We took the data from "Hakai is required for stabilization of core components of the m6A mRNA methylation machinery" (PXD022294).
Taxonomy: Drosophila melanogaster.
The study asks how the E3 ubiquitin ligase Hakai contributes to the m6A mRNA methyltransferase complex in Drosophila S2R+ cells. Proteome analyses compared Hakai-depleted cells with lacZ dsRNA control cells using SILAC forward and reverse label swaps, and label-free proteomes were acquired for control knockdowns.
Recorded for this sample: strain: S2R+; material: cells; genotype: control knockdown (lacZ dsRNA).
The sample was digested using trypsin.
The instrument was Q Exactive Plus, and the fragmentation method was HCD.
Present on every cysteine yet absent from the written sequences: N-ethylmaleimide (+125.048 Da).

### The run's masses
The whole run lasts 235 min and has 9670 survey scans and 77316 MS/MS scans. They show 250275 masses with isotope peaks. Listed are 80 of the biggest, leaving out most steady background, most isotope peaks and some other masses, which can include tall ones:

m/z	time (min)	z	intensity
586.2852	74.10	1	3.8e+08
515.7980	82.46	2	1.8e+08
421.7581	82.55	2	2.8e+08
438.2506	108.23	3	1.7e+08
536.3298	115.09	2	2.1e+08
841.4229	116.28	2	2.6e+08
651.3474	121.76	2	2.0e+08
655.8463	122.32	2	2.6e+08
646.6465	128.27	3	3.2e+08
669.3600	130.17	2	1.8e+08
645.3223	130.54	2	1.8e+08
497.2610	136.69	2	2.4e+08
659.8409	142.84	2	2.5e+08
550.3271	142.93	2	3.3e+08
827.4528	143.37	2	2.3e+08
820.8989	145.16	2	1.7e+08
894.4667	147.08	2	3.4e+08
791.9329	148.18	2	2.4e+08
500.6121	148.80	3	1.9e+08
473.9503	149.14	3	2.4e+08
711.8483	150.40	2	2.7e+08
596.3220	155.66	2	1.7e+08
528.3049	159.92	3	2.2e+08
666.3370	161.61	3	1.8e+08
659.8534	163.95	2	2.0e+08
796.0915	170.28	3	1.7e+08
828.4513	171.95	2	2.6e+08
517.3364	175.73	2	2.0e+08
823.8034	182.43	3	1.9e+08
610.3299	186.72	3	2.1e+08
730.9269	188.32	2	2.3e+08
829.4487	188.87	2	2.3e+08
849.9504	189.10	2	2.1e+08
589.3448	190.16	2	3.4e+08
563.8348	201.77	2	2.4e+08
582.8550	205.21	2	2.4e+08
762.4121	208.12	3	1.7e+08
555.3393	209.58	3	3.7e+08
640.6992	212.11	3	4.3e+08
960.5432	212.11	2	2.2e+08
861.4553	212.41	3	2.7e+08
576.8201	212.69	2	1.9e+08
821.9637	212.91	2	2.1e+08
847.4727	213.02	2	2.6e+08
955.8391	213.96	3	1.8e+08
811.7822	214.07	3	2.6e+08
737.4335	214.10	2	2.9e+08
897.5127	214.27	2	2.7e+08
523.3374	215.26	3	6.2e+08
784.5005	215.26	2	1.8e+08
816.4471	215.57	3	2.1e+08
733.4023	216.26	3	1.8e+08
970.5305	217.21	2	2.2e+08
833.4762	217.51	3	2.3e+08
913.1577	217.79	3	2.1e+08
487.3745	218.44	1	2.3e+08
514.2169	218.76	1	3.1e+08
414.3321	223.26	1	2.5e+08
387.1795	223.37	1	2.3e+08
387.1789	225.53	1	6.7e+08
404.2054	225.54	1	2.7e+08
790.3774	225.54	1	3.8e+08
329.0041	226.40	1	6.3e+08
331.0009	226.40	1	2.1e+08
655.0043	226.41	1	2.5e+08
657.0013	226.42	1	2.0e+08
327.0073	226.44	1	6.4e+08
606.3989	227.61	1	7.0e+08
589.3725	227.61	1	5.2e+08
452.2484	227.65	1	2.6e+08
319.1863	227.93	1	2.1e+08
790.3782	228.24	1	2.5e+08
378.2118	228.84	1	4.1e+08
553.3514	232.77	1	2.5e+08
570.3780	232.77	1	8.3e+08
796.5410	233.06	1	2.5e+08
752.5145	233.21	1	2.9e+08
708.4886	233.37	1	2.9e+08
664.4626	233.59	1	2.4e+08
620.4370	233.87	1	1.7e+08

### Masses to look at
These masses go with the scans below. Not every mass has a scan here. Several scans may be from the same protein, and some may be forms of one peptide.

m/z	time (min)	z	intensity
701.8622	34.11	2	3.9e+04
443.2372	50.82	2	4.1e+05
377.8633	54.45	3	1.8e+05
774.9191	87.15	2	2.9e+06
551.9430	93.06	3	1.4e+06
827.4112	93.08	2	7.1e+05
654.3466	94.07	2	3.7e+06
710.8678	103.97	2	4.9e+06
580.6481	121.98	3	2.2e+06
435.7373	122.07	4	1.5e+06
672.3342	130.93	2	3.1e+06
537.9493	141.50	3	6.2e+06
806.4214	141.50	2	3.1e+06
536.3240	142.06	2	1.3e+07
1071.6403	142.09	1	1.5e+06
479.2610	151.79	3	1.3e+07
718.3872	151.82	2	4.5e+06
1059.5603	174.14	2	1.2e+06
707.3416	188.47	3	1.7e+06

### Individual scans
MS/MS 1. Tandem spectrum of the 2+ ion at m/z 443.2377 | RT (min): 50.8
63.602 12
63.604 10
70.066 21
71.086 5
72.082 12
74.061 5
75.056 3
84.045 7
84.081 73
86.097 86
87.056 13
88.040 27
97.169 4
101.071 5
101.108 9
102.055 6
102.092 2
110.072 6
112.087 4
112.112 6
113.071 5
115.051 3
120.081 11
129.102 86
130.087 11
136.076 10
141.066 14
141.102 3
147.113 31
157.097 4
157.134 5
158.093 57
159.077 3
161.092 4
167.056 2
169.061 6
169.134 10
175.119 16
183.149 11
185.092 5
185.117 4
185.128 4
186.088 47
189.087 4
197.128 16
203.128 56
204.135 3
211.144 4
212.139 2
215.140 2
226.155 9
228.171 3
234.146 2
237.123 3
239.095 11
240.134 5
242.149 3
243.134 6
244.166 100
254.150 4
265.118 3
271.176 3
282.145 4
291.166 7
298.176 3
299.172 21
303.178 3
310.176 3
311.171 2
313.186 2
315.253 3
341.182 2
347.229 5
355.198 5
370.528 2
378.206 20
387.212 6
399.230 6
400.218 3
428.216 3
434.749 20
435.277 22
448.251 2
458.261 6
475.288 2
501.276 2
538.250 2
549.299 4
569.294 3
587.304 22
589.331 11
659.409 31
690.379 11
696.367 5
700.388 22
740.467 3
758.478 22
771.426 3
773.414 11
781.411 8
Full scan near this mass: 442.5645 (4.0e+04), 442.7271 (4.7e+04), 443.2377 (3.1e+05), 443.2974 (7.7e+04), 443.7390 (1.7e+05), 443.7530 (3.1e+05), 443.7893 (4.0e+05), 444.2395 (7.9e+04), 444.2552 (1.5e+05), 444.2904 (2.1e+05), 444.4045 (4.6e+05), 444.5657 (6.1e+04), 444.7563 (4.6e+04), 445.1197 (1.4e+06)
Ranking:
1. NAIEVDPK - 99%
Assigned peaks: P immonium at 70.066, V immonium at 72.082, E-H2O immonium at 84.045, K-NH3 immonium at 84.081, L/I immonium at 86.097, a1 at 87.056, D immonium at 88.040, K immonium at 101.108, E immonium at 102.055, y1-H2O at 129.102, y1-NH3 at 130.087, y1 at 147.113, a2 at 158.093, b2-NH3 at 169.061, b2 at 186.088, y2-H2O at 226.155, y2 at 244.166, a3 at 271.176, b3-NH3 at 282.145, b3 at 299.172, y3-H2O at 341.182, a4 at 400.218, b4 at 428.216, y4 at 458.261, y5-H2O at 569.294, y5 at 587.304, y6 at 700.388, y7 at 771.426

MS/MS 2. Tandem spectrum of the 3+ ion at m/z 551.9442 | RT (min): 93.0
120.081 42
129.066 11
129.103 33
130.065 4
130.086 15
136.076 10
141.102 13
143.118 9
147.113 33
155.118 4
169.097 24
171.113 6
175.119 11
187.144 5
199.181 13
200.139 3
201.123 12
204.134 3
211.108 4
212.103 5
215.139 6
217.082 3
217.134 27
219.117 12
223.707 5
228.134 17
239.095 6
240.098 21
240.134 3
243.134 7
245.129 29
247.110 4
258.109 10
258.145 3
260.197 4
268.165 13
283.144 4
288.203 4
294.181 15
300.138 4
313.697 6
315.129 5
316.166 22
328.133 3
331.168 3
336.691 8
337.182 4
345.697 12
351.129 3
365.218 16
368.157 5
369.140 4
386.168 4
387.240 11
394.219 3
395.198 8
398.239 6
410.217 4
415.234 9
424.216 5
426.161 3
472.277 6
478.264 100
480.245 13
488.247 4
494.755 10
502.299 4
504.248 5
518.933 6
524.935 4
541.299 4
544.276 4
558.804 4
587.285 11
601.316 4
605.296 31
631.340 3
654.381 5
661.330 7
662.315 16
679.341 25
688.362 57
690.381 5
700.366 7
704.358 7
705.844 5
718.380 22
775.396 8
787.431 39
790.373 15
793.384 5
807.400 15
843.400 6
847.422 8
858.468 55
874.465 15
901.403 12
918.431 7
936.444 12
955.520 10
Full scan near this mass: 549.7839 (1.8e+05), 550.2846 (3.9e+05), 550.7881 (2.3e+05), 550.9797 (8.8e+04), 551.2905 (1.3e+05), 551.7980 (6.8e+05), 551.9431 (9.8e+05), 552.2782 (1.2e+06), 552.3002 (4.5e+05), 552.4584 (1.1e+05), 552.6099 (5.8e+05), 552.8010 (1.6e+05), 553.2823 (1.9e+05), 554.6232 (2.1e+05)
Ranking:
1. M[+15.9949]VKETIEQQADAFK - 99%
Assigned peaks: F immonium at 120.081, y1-H2O at 129.103, y1-NH3 at 130.086, y1 at 147.113, a2 at 219.117, b2 at 247.110, int(ADA) at 258.109, y2 at 294.181, int(QAD) at 315.129, y6-H2O++ at 331.168, y3 at 365.218, int(EQQ-H2O) at 368.157, int(EQQ) at 386.168, y7-H2O++ at 395.198, b7++ at 424.216, int(KETI) at 472.277, y4 at 480.245, b8++ at 488.247, b4 at 504.248, b5-CH4SO at 541.299, b5-H2O at 587.285, b5 at 605.296, b6-CH4SO at 654.381, y6-H2O at 661.330, y6-NH3 at 662.315, y6 at 679.341, a6 at 690.381, b6-H2O at 700.366, y12++ at 704.358, b6 at 718.380, y7-NH3 at 790.373, y7 at 807.400, b7 at 847.422, y8-H2O at 918.431, y8 at 936.444

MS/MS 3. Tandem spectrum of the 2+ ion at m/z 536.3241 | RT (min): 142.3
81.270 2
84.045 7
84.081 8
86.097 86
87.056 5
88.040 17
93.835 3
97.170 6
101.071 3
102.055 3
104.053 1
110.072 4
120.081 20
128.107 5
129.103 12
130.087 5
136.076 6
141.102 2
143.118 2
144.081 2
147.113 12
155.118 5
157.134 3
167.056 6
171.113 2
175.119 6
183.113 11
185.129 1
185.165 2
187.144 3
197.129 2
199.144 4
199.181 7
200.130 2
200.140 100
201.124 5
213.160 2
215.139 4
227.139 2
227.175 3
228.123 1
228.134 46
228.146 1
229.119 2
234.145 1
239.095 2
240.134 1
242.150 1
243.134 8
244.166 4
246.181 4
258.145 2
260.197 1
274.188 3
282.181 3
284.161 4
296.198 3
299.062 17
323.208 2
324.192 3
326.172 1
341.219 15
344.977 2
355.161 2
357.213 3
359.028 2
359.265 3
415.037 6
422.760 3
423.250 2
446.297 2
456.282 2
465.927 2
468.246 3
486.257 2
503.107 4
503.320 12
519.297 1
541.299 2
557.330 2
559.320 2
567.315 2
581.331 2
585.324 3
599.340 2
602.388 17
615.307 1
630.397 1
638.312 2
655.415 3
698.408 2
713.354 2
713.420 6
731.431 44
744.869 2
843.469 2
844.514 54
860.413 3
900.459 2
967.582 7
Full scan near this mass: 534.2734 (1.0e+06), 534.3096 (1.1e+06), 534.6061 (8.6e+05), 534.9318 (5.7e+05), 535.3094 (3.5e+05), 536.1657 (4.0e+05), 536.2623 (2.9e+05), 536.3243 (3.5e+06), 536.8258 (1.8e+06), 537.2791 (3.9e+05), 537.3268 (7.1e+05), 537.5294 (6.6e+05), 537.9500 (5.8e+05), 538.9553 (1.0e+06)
Ranking:
1. NLIEVGSLVK - 99%
Assigned peaks: E-H2O immonium at 84.045, K-NH3 immonium at 84.081, L/I immonium at 86.097, a1 at 87.056, E immonium at 102.055, y1-H2O at 129.103, y1-NH3 at 130.087, y1 at 147.113, int(SL-H2O) at 183.113, int(LV-CO) at 185.165, int(LI-CO) at 199.181, a2 at 200.140, int(SL) at 201.124, int(LV) at 213.160, int(IE-CO) at 215.139, int(LI) at 227.175, b2 at 228.134, int(EV) at 229.119, int(GSL-H2O) at 240.134, int(IE) at 243.134, y2 at 246.181, int(GSL) at 258.145, b3-H2O at 323.208, b3-NH3 at 324.192, b3 at 341.219, y7-H2O++ at 357.213, y3 at 359.265, y8++ at 422.760, y4 at 446.297, y5 at 503.320, y6 at 602.388, y7-H2O at 713.420, y7 at 731.431, y8 at 844.514

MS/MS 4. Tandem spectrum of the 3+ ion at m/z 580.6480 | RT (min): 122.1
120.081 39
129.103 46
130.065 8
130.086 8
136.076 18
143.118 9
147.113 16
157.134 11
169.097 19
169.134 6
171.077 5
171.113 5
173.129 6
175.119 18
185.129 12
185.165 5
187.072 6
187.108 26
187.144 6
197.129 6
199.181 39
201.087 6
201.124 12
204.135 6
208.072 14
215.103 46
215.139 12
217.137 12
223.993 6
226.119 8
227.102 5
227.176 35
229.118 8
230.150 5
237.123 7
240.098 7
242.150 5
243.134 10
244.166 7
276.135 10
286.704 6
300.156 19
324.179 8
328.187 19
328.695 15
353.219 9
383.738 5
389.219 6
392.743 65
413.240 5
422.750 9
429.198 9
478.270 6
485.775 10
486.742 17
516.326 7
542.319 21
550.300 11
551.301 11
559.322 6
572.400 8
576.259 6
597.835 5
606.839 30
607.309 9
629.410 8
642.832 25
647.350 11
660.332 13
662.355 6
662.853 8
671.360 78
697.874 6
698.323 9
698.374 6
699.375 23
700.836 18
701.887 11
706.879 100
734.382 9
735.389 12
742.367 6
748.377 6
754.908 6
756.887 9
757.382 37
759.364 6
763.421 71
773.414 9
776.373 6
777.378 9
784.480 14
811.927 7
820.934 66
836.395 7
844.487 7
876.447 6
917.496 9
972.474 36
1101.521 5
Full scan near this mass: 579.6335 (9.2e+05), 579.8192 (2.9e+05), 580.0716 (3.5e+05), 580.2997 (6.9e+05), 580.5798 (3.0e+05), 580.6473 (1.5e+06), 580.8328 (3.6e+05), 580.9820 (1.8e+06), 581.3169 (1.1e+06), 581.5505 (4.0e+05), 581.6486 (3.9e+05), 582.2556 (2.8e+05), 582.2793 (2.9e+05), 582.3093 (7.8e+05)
Ranking:
1. VDLAEELADPDRIRK - 99%
Assigned peaks: y1-H2O at 129.103, y1-NH3 at 130.086, y1 at 147.113, int(LA-CO) at 157.134, int(LA) at 185.129, int(AD) at 187.072, a2 at 187.108, int(AE) at 201.087, int(DL-CO) at 201.124, b2 at 215.103, int(EL-CO) at 215.139, int(DL) at 229.118, int(EL) at 243.134, y4++ at 286.704, int(DLA) at 300.156, b3 at 328.187, y6-H2O++ at 383.738, y6++ at 392.743, int(DLAE) at 429.198, y8++ at 485.775, y9++ at 542.319, y4 at 572.400, y10-H2O++ at 597.835, y10++ at 606.839, y11-H2O++ at 662.355, y11-NH3++ at 662.853, y11++ at 671.360, y12-H2O++ at 697.874, y12-H2O++ iso1 at 698.374, y12++ at 706.879, y13-NH3++ at 754.908, y13++ at 763.421, y6 at 784.480, y14-H2O++ at 811.927, y14++ at 820.934
Probably mixed in: AGFLIGDGAGVGK (2+), giving y2 at 204.135, b3 at 276.135, b4 at 389.219, b6 at 559.322, y8 at 660.332, y9 at 773.414

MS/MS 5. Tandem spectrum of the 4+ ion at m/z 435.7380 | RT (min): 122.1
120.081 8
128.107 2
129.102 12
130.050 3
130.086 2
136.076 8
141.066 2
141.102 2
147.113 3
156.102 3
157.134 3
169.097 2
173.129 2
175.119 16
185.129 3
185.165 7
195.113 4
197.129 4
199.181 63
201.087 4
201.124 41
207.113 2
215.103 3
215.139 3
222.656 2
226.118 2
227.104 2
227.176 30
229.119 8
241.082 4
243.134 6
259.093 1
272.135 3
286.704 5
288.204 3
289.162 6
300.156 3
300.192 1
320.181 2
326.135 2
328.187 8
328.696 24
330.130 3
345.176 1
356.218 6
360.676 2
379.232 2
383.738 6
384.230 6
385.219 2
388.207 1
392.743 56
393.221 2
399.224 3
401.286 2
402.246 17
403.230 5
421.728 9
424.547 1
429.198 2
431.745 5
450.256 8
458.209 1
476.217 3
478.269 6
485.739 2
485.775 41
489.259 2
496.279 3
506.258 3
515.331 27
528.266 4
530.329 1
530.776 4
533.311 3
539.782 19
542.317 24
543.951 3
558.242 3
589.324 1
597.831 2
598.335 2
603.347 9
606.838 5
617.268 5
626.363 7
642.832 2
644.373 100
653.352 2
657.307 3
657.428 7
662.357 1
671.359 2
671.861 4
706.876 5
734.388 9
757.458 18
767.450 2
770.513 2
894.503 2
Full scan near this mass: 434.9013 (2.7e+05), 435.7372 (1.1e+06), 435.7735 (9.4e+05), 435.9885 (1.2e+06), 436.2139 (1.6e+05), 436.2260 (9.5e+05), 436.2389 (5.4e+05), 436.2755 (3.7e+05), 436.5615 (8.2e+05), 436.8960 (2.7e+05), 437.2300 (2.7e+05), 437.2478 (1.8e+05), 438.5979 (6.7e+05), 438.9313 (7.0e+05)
Same neutral mass as scan 4, at another charge and at about the same time. Shared peaks include that scan's y1, y4++, y6++, y8++, y9++, y10++, y11++ and y12++.
Ranking:
1. VDLAEELADPDRIRK - 99%
Assigned peaks: y1-H2O at 129.102, y1-NH3 at 130.086, y1 at 147.113, b2 at 215.103, y4++ at 286.704, int(DLA) at 300.156, a3 at 300.192, b3 at 328.187, int(AEE) at 330.130, y6-H2O++ at 383.738, y6-NH3++ at 384.230, int(DRI) at 385.219, y6++ at 392.743, b4 at 399.224, int(DLAE) at 429.198, y7++ at 450.256, y8++ at 485.775, b5 at 528.266, y9-H2O++ at 533.311, y9++ at 542.317, y10-H2O++ at 597.831, y10-H2O++ iso1 at 598.335, y10++ at 606.838, b6 at 657.307, y11-H2O++ at 662.357, y11++ at 671.359, y11++ iso1 at 671.861, y12++ at 706.876, y6-NH3 at 767.450

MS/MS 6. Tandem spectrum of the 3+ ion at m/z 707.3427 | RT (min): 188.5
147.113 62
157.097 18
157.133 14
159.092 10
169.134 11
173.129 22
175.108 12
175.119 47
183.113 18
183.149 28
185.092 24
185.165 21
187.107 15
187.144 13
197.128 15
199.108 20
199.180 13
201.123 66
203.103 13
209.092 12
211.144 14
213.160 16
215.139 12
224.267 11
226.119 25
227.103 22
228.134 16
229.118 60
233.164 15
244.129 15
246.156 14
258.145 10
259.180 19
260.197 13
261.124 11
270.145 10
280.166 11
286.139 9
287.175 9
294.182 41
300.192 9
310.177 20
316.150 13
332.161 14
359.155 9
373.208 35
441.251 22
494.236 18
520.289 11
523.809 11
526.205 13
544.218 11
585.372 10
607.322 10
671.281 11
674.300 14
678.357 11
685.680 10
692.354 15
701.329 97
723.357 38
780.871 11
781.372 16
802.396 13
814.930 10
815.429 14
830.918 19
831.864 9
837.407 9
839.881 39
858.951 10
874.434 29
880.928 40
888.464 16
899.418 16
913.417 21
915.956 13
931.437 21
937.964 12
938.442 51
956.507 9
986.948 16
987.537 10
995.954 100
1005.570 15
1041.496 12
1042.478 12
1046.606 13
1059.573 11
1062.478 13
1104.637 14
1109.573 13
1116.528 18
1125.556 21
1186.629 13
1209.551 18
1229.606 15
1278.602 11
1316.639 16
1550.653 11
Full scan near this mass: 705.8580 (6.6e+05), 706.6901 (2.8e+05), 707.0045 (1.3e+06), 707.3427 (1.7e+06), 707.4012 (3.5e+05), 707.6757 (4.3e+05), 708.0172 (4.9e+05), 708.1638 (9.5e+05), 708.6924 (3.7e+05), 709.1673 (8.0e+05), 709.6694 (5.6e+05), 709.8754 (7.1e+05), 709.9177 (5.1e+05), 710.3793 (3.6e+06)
Ranking:
1. KDDSIDAIRQYEEDFFK as its M+1 isotope - 90%
Assigned peaks: y1 at 147.113, b2-H2O at 226.119, b2-NH3 at 227.103, b2 at 244.129, y2 at 294.182, int(DSI) at 316.150, b3 at 359.155, y3 at 441.251, b6 at 674.300, precursor-NH3+++ at 701.329, y11++ at 723.357, y12++ at 780.871, y12++ iso1 at 781.372, y13++ at 837.407, b14++ at 839.881, y14++ at 880.928, b15++ at 913.417, y15++ at 938.442, b16++ at 986.948, y16++ at 995.954, b10-NH3 at 1125.556

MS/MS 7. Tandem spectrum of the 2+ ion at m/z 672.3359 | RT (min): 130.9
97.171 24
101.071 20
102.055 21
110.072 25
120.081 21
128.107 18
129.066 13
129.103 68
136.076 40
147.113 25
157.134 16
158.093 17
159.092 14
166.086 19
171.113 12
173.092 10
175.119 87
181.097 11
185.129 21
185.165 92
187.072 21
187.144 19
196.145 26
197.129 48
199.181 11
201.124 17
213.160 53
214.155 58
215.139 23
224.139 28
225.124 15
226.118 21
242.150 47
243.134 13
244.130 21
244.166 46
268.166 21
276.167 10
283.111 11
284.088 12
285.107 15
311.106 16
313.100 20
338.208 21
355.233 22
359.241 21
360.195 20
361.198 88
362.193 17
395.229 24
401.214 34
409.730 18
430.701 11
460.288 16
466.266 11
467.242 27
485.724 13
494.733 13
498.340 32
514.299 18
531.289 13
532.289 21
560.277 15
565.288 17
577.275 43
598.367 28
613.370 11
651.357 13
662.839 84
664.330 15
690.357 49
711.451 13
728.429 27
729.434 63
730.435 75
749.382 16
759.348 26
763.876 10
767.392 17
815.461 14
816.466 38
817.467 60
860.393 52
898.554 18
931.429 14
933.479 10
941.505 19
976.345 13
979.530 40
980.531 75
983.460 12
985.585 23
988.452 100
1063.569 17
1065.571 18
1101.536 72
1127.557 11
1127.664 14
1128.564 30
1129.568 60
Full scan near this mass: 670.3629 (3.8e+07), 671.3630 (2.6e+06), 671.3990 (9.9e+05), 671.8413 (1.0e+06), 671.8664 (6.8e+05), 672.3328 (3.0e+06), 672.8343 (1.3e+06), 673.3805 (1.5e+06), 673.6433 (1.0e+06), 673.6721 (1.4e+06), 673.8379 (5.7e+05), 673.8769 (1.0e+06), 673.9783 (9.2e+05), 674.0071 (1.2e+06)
Ranking:
1. [-17.0265]-QLGEDKLSEWR - 99%
Assigned peaks: Q immonium at 101.071, E immonium at 102.055, y1-NH3 at 158.093, W immonium at 159.092, y1 at 175.119, a2 at 197.129, b2 at 225.124, y2 at 361.198, y6-NH3++ at 401.214, y6++ at 409.730, y7++ at 467.242, y9++ at 560.277, y4 at 577.275, y5 at 690.357, b7-H2O at 749.382, b7 at 767.392, y7 at 933.479, b9 at 983.460, y9-H2O at 1101.536

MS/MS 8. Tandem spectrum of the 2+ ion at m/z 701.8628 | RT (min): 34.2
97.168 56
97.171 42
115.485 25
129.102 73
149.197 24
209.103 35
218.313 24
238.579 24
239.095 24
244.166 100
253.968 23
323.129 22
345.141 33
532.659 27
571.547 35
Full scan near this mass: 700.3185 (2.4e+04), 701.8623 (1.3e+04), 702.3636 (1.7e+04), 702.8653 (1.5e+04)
Ranking: unknown

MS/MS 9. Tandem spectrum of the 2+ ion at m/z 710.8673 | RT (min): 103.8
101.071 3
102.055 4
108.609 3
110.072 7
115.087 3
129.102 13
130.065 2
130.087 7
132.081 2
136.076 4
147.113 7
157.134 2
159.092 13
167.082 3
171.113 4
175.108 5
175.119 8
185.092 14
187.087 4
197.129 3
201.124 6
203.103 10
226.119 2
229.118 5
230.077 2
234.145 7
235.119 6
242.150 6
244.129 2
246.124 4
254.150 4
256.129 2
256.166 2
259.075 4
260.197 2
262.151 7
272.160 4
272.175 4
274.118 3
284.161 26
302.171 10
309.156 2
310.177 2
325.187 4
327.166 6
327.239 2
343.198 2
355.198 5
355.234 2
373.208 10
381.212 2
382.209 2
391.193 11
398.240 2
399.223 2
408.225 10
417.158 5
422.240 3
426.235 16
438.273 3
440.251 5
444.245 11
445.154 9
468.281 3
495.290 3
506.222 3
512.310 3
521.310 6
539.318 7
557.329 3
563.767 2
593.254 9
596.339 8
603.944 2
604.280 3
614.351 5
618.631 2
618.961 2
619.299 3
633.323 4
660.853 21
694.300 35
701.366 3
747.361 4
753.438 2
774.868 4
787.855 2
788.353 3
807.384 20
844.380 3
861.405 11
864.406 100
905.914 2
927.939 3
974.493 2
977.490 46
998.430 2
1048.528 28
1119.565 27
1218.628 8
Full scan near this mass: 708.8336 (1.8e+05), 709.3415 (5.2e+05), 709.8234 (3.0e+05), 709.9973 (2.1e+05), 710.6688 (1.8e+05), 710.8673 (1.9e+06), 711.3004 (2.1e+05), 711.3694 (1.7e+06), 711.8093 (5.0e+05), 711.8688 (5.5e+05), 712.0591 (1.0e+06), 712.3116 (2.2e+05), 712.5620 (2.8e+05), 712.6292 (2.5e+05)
Ranking:
1. TTVAALGITSDESR - 99%
Assigned peaks: E immonium at 102.055, int(VA) at 171.113, a2 at 175.108, y1 at 175.119, b2-H2O at 185.092, int(TV) at 201.124, b2 at 203.103, int(VAA) at 242.150, int(TVA-H2O) at 254.150, int(AAL) at 256.166, y2 at 262.151, int(TVA) at 272.160, b3-H2O at 284.161, b3 at 302.171, int(TVAA) at 343.198, b4-H2O at 355.198, int(VAAL) at 355.234, b4 at 373.208, y3 at 391.193, b5-H2O at 426.235, b5 at 444.245, y4 at 506.222, b6-H2O at 539.318, b6 at 557.329, y5 at 593.254, b7-H2O at 596.339, b7 at 614.351, y6 at 694.300, y7 at 807.384, y8 at 864.406, y9 at 977.490, y10 at 1048.528, y11 at 1119.565, y12 at 1218.628

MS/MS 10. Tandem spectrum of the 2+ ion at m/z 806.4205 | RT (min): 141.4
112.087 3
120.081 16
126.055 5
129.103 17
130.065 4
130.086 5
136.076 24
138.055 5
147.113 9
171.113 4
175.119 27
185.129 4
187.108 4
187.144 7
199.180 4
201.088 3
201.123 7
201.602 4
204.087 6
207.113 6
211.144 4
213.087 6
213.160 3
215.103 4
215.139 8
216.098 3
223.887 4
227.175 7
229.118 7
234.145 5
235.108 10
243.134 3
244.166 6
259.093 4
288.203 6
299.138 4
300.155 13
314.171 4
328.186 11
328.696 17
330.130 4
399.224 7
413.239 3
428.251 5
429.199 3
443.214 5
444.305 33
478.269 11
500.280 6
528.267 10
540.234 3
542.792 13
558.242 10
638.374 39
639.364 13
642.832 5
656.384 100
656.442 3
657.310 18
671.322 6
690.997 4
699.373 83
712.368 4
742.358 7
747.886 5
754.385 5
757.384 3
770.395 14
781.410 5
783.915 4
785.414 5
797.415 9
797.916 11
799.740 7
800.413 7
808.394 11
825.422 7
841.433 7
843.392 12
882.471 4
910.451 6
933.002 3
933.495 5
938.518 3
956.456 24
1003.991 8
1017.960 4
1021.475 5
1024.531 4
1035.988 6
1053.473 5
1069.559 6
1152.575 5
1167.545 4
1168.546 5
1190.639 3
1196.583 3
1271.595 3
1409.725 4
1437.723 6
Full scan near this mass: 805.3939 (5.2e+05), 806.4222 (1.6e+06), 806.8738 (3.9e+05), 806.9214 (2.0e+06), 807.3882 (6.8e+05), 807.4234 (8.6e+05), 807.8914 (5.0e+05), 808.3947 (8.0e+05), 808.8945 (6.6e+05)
Compared with scan 4, this peptide measures about 128.10 Da lighter. The peaks in common include scan 4's b2 and b3. Shifted by that mass, divided by the ion's charge: scan 4's y4 to 444.305 (y3 here), y6 to 656.384 (y5 here), y9++ to 478.269 (y8++ here), y10++ to 542.792 (y9++ here), y12++ to 642.832 (y11++ here).
Ranking:
1. VDLAEELADPDRIR - 99%
Assigned peaks: R-NH3 immonium at 112.087, y1 at 175.119, int(LA) at 185.129, a2 at 187.108, int(AE) at 201.088, int(DL-CO) at 201.123, int(DP) at 213.087, b2 at 215.103, int(EL-CO) at 215.139, int(DL) at 229.118, int(EL) at 243.134, int(EE) at 259.093, y2 at 288.203, int(DLA) at 300.155, int(LAE) at 314.171, b3 at 328.186, int(AEE) at 330.130, b4 at 399.224, int(DLAE) at 429.199, int(LAEE) at 443.214, y3 at 444.305, y8++ at 478.269, b5 at 528.267, y9++ at 542.792, y5-H2O at 638.374, y5-NH3 at 639.364, y11++ at 642.832, y5 at 656.384, b6 at 657.310, y12++ at 699.373, y13-H2O++ at 747.886, y6-NH3 at 754.385, b7 at 770.395, precursor-H2O++ at 797.415, precursor-NH3++ at 797.916, y7-NH3 at 825.422, b8 at 841.433, b9 at 956.456, b11 at 1168.546, y10-NH3 at 1196.583, a13 at 1409.725, b13 at 1437.723

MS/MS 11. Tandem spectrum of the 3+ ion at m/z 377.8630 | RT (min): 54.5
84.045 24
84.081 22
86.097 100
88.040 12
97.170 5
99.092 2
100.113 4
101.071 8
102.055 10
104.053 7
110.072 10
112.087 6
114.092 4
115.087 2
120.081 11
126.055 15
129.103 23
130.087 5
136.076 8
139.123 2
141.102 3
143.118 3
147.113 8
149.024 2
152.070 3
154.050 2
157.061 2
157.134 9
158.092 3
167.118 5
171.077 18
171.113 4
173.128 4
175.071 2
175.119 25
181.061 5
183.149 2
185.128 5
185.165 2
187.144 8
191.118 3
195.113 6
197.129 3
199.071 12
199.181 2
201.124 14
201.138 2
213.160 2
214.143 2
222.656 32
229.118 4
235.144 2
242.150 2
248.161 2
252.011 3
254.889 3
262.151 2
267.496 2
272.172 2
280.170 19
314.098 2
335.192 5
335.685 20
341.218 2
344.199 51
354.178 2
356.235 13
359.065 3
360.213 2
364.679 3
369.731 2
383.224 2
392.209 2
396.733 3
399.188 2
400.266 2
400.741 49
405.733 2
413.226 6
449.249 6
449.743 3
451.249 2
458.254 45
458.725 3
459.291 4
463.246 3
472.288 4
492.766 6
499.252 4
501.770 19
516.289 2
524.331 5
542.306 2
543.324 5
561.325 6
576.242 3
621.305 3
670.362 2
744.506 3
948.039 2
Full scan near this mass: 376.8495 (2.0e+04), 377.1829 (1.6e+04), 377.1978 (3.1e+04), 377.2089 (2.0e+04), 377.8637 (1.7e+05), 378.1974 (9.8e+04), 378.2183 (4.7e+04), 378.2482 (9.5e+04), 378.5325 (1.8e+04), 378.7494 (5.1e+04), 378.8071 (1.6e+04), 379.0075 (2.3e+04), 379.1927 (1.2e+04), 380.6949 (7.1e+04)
Ranking:
1. ESDLQDLRR - 99%
Assigned peaks: E-H2O immonium at 84.045, L/I immonium at 86.097, D immonium at 88.040, Q immonium at 101.071, a1 at 102.055, R-NH3 immonium at 112.087, y1-NH3 at 158.092, y1 at 175.119, b2-H2O at 199.071, int(DL-CO) at 201.124, y3-NH3++ at 214.143, y3++ at 222.656, int(DL) at 229.118, int(LQ) at 242.150, y6+++ at 267.496, y4++ at 280.170, b3-H2O at 314.098, y5-H2O++ at 335.192, y5-NH3++ at 335.685, y5++ at 344.199, y6++ at 400.741, y7-H2O++ at 449.249, y7-NH3++ at 449.743, y7++ at 458.254, y8-H2O++ at 492.766, y8++ at 501.770, y4-NH3 at 542.306, y5-NH3 at 670.362

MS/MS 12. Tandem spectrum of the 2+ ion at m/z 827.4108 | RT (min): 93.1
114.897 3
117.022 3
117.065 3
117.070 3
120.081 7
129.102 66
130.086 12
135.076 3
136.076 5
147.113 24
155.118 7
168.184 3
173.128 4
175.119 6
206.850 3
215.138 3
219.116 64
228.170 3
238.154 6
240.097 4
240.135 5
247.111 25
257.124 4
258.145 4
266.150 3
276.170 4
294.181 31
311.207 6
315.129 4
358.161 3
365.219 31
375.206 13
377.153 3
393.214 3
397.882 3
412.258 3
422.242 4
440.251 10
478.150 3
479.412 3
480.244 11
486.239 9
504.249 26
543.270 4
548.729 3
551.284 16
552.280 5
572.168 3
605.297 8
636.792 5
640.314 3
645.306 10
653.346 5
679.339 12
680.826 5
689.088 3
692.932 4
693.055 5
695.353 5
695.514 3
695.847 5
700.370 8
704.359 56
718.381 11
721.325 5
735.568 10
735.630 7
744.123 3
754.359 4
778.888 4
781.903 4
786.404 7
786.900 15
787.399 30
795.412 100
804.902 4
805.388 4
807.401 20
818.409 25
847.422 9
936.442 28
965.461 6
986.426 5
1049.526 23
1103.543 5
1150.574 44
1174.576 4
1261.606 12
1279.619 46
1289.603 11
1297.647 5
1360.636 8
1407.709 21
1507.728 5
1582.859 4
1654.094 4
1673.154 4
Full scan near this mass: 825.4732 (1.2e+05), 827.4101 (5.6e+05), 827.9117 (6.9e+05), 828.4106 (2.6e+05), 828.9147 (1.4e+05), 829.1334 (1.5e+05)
Same neutral mass as scan 2, in a different charge state and at about the same time. The peaks in common include scan 2's y1, y2, y3, y4, y6, y7, y8 and y12++.
Ranking:
1. M[+15.9949]VKETIEQQADAFK - 99%
Assigned peaks: F immonium at 120.081, y1-H2O at 129.102, y1-NH3 at 130.086, y1 at 147.113, int(TI) at 215.138, a2 at 219.116, int(VK) at 228.170, int(KE-H2O) at 240.135, b2 at 247.111, int(QQ) at 257.124, int(KE) at 258.145, y2-H2O at 276.170, y2 at 294.181, b3-CH4SO at 311.207, int(QAD) at 315.129, y3 at 365.219, b3 at 375.206, b4-CH4SO at 440.251, y4 at 480.244, b4-H2O at 486.239, b4 at 504.249, b9-H2O++ at 543.270, y5 at 551.284, b9++ at 552.280, b5 at 605.297, b11-NH3++ at 636.792, y11++ at 640.314, b11++ at 645.306, y6 at 679.339, b12++ at 680.826, y12-H2O++ at 695.353, y12-NH3++ at 695.847, b6-H2O at 700.370, y12++ at 704.359, b6 at 718.381, b13++ at 754.359, precursor-CH4SO++ at 795.412, y7 at 807.401, precursor-H2O++ at 818.409, b7 at 847.422, y8 at 936.442, y9 at 1049.526, b9 at 1103.543, y10 at 1150.574, b10 at 1174.576, y11-H2O at 1261.606, y11 at 1279.619, b11 at 1289.603, b12 at 1360.636, y12 at 1407.709

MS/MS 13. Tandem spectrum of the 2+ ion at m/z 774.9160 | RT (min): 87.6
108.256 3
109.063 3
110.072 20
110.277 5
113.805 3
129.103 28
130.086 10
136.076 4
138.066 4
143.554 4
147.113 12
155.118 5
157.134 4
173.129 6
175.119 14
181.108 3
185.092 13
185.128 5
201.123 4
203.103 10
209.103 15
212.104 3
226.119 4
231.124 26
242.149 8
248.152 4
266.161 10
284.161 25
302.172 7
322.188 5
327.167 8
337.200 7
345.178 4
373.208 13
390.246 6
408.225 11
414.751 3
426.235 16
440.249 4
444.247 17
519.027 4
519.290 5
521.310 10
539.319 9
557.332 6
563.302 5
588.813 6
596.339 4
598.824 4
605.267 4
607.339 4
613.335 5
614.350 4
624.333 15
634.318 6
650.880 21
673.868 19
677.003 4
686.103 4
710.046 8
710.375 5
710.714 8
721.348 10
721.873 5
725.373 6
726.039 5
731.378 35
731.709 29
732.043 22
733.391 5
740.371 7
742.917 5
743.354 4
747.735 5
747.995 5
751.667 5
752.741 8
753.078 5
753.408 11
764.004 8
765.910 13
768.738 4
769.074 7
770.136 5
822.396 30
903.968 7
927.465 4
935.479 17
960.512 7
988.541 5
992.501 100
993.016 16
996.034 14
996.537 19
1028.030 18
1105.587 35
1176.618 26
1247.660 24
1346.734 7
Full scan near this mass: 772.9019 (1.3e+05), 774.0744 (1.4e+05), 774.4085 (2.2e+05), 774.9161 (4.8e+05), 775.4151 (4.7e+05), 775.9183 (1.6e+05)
Relative to scan 9, the neutral mass is about 128.10 Da heavier. Shared peaks include that scan's b2, b3, b4, b5, b6 and b7. Shifted by that mass: that scan's y2 to 390.246 (y3 here), y3 to 519.290 (y4 here), y4 to 634.318 (y5 here), y5 to 721.348 (y6 here), y6 to 822.396 (y7 here).
Ranking:
1. TTVAALGITSDESRK - 99%
Assigned peaks: y1-H2O at 129.103, y1-NH3 at 130.086, y1 at 147.113, int(AL-CO) at 157.134, int(TV-CO) at 173.129, b2-H2O at 185.092, int(AL) at 185.128, int(TV) at 201.123, b2 at 203.103, int(VAA) at 242.149, b3-H2O at 284.161, b3 at 302.172, b4 at 373.208, y3 at 390.246, b5-H2O at 426.235, b5 at 444.247, y4 at 519.290, b6-H2O at 539.319, b6 at 557.332, y11++ at 588.813, b7-H2O at 596.339, b7 at 614.350, y12++ at 624.333, y5 at 634.318, y13++ at 673.868, y6 at 721.348, precursor-H2O++ at 765.910, y7 at 822.396, y8 at 935.479, y9 at 992.501, y10 at 1105.587, y11 at 1176.618, y12 at 1247.660, y13 at 1346.734

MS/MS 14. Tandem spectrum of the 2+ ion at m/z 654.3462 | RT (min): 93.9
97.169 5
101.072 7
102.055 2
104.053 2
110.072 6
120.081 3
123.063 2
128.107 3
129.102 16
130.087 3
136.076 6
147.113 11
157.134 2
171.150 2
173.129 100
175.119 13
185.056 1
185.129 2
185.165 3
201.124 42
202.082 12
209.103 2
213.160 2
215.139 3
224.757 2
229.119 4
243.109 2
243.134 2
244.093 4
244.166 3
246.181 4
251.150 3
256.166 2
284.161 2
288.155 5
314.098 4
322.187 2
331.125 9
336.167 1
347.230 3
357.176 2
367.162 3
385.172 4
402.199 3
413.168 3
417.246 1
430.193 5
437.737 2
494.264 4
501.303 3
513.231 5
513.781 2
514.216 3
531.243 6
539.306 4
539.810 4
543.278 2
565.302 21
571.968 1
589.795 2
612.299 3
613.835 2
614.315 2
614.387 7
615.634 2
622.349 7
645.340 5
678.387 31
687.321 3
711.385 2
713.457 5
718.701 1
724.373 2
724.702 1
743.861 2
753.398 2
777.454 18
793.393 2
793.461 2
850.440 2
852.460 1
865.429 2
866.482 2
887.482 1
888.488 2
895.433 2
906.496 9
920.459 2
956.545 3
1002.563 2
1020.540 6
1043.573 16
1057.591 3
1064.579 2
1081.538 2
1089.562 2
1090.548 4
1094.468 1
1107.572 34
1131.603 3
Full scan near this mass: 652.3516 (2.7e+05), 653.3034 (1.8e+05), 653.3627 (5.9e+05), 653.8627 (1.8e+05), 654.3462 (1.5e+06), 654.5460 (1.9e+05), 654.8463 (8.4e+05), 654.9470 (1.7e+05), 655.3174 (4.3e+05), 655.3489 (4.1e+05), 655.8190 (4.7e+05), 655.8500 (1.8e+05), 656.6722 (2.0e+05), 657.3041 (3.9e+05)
Ranking:
1. TVSNEVIAM[+15.9949]TVK - 99%
Assigned peaks: E immonium at 102.055, M immonium at 104.053, y1-H2O at 129.102, y1-NH3 at 130.087, y1 at 147.113, int(IA-CO) at 157.134, a2 at 173.129, int(IA) at 185.129, int(VI-CO) at 185.165, b2 at 201.124, int(SN) at 202.082, int(VI) at 213.160, int(EV) at 229.119, int(NE) at 244.093, y2 at 246.181, b3 at 288.155, int(SNE) at 331.125, y3 at 347.230, b4-NH3 at 385.172, b4 at 402.199, int(VSNE) at 430.193, y4 at 494.264, y5-CH4SO at 501.303, b5-H2O at 513.231, b5-NH3 at 514.216, b5 at 531.243, y5 at 565.302, b6-H2O at 612.299, y6-CH4SO at 614.387, precursor-CH4SO++ at 622.349, precursor-H2O++ at 645.340, y6 at 678.387, y7-CH4SO at 713.457, y7 at 777.454, y8-H2O at 888.488, y8 at 906.496, y9-CH4SO at 956.545, y9 at 1020.540, y10-CH4SO at 1043.573, y10-H2O at 1089.562, y10-NH3 at 1090.548, y10 at 1107.572

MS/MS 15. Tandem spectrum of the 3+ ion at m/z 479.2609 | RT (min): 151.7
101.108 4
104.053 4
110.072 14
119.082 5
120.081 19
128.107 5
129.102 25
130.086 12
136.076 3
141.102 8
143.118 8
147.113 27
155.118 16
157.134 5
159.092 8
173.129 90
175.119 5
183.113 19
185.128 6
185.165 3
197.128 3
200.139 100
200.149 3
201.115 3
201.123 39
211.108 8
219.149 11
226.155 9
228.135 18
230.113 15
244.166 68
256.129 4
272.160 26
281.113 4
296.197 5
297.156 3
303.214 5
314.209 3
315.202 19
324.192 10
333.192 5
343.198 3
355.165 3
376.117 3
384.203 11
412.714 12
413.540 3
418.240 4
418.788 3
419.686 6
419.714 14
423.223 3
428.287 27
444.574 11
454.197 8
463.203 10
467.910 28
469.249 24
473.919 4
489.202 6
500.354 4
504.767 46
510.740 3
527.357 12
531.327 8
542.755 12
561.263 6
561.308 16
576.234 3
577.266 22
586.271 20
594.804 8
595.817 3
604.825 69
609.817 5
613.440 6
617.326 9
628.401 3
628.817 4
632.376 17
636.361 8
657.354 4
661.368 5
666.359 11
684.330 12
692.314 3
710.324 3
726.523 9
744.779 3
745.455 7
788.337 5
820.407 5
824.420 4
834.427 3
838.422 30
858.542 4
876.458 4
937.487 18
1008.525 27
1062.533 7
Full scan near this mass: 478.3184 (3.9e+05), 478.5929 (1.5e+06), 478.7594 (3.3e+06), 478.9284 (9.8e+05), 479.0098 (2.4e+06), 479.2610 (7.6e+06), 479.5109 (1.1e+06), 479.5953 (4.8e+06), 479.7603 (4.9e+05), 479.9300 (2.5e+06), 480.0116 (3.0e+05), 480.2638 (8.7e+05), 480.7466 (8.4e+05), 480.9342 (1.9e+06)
Ranking:
1. NLSLAVSDRFWK - 99%
Assigned peaks: K immonium at 101.108, F immonium at 120.081, y1-H2O at 129.102, y1-NH3 at 130.086, y1 at 147.113, W immonium at 159.092, a2 at 200.139, b2-NH3 at 211.108, b2 at 228.135, int(SLA) at 272.160, int(LSL-H2O) at 296.197, b3-H2O at 297.156, int(LSL) at 314.209, y2 at 333.192, y6++ at 419.714, y7++ at 469.249, y8++ at 504.767, y9++ at 561.308, y10-H2O++ at 595.817, y10++ at 604.825, y4 at 636.361, y11++ at 661.368, y6-H2O at 820.407, y6 at 838.422, y7 at 937.487, y8 at 1008.525

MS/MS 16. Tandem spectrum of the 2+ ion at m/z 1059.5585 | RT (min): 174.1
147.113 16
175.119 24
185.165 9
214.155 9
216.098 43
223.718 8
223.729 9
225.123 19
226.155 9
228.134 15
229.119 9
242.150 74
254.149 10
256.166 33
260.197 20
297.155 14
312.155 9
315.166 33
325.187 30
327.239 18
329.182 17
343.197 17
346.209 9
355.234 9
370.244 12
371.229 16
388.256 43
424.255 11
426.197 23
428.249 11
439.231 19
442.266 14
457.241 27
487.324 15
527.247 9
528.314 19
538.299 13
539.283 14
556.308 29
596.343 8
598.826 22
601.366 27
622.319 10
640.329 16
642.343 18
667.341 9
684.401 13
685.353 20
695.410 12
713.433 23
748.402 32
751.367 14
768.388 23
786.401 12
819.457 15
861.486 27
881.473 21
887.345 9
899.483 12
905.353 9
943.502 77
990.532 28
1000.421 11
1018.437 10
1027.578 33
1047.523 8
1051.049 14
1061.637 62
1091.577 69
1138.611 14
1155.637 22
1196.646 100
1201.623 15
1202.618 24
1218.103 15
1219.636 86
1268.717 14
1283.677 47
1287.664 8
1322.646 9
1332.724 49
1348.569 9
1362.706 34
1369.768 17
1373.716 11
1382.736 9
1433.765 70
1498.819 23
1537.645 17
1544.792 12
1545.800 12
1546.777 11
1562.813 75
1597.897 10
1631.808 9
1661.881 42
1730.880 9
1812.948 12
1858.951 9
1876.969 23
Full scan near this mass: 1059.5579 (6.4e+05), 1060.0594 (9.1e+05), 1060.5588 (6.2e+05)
Ranking:
1. LQSQVETLQTEIM[+15.9949]NVQIK - 99%
Assigned peaks: y1 at 147.113, a2 at 214.155, int(QS) at 216.098, b2-NH3 at 225.123, int(QV) at 228.134, int(VE) at 229.119, b2 at 242.150, y2 at 260.197, int(SQV-H2O) at 297.155, b3-NH3 at 312.155, int(SQV) at 315.166, int(TLQ-H2O) at 325.187, b3 at 329.182, int(TLQ) at 343.197, y3-H2O at 370.244, y3-NH3 at 371.229, y3 at 388.256, b4-H2O at 439.231, b4 at 457.241, y4 at 487.324, a5 at 528.314, b5-H2O at 538.299, b5-NH3 at 539.283, b5 at 556.308, y5 at 601.366, b6-H2O at 667.341, y6-CH4SO at 684.401, b6 at 685.353, y6 at 748.402, b7-H2O at 768.388, b7 at 786.401, y7 at 861.486, b8-H2O at 881.473, b8 at 899.483, y8 at 990.532, y9-CH4SO at 1027.578, precursor-NH3++ at 1051.049, y9 at 1091.577, y10-CH4SO at 1155.637, y10-H2O at 1201.623, y10-NH3 at 1202.618, y10 at 1219.636, y11-CH4SO at 1268.717, y11 at 1332.724, y12-CH4SO at 1369.768, y12 at 1433.765, y13-CH4SO at 1498.819, y13-H2O at 1544.792, y13-H2O iso1 at 1545.800, y13 at 1562.813, b14 at 1631.808, y14 at 1661.881, y16 at 1876.969

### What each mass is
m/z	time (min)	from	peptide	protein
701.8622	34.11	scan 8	unknown	-
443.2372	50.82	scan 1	NAIEVDPK	opa1-like-RA
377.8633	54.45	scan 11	ESDLQDLRR	opa1-like-RA
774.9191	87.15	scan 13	TTVAALGITSDESRK	opa1-like-RA
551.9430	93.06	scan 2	M[+15.9949]VKETIEQQADAFK	opa1-like-RA
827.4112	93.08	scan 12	M[+15.9949]VKETIEQQADAFK	opa1-like-RA
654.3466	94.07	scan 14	TVSNEVIAM[+15.9949]TVK	opa1-like-RA
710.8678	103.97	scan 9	TTVAALGITSDESR	opa1-like-RA
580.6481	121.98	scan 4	VDLAEELADPDRIRK	opa1-like-RA
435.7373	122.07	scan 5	VDLAEELADPDRIRK	opa1-like-RA
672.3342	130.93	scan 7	[-17.0265]-QLGEDKLSEWR	opa1-like-RA
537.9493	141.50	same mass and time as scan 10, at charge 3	VDLAEELADPDRIR	opa1-like-RA
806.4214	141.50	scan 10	VDLAEELADPDRIR	opa1-like-RA
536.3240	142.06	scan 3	NLIEVGSLVK	opa1-like-RA
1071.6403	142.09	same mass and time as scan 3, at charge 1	NLIEVGSLVK	opa1-like-RA
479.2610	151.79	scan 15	NLSLAVSDRFWK	opa1-like-RA
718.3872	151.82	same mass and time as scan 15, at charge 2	NLSLAVSDRFWK	opa1-like-RA
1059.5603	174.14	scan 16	LQSQVETLQTEIM[+15.9949]NVQIK	opa1-like-RA
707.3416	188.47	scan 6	KDDSIDAIRQYEEDFFK as its M+1 isotope	opa1-like-RA

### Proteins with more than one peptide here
- Scans 1, 2, 3, 4, 5, 6, 7, 9, 10, 11, 12, 13, 14, 15 and 16: 13 peptides of Dynamin-like GTPase OPA1, mitochondrial (opa1-like-RA, E8NH94). These scans cover residues 140-157, 160-170, 202-216, 221-238, 364-372, 387-398, 480-494, 518-534 and 554-579 of its 969 residues.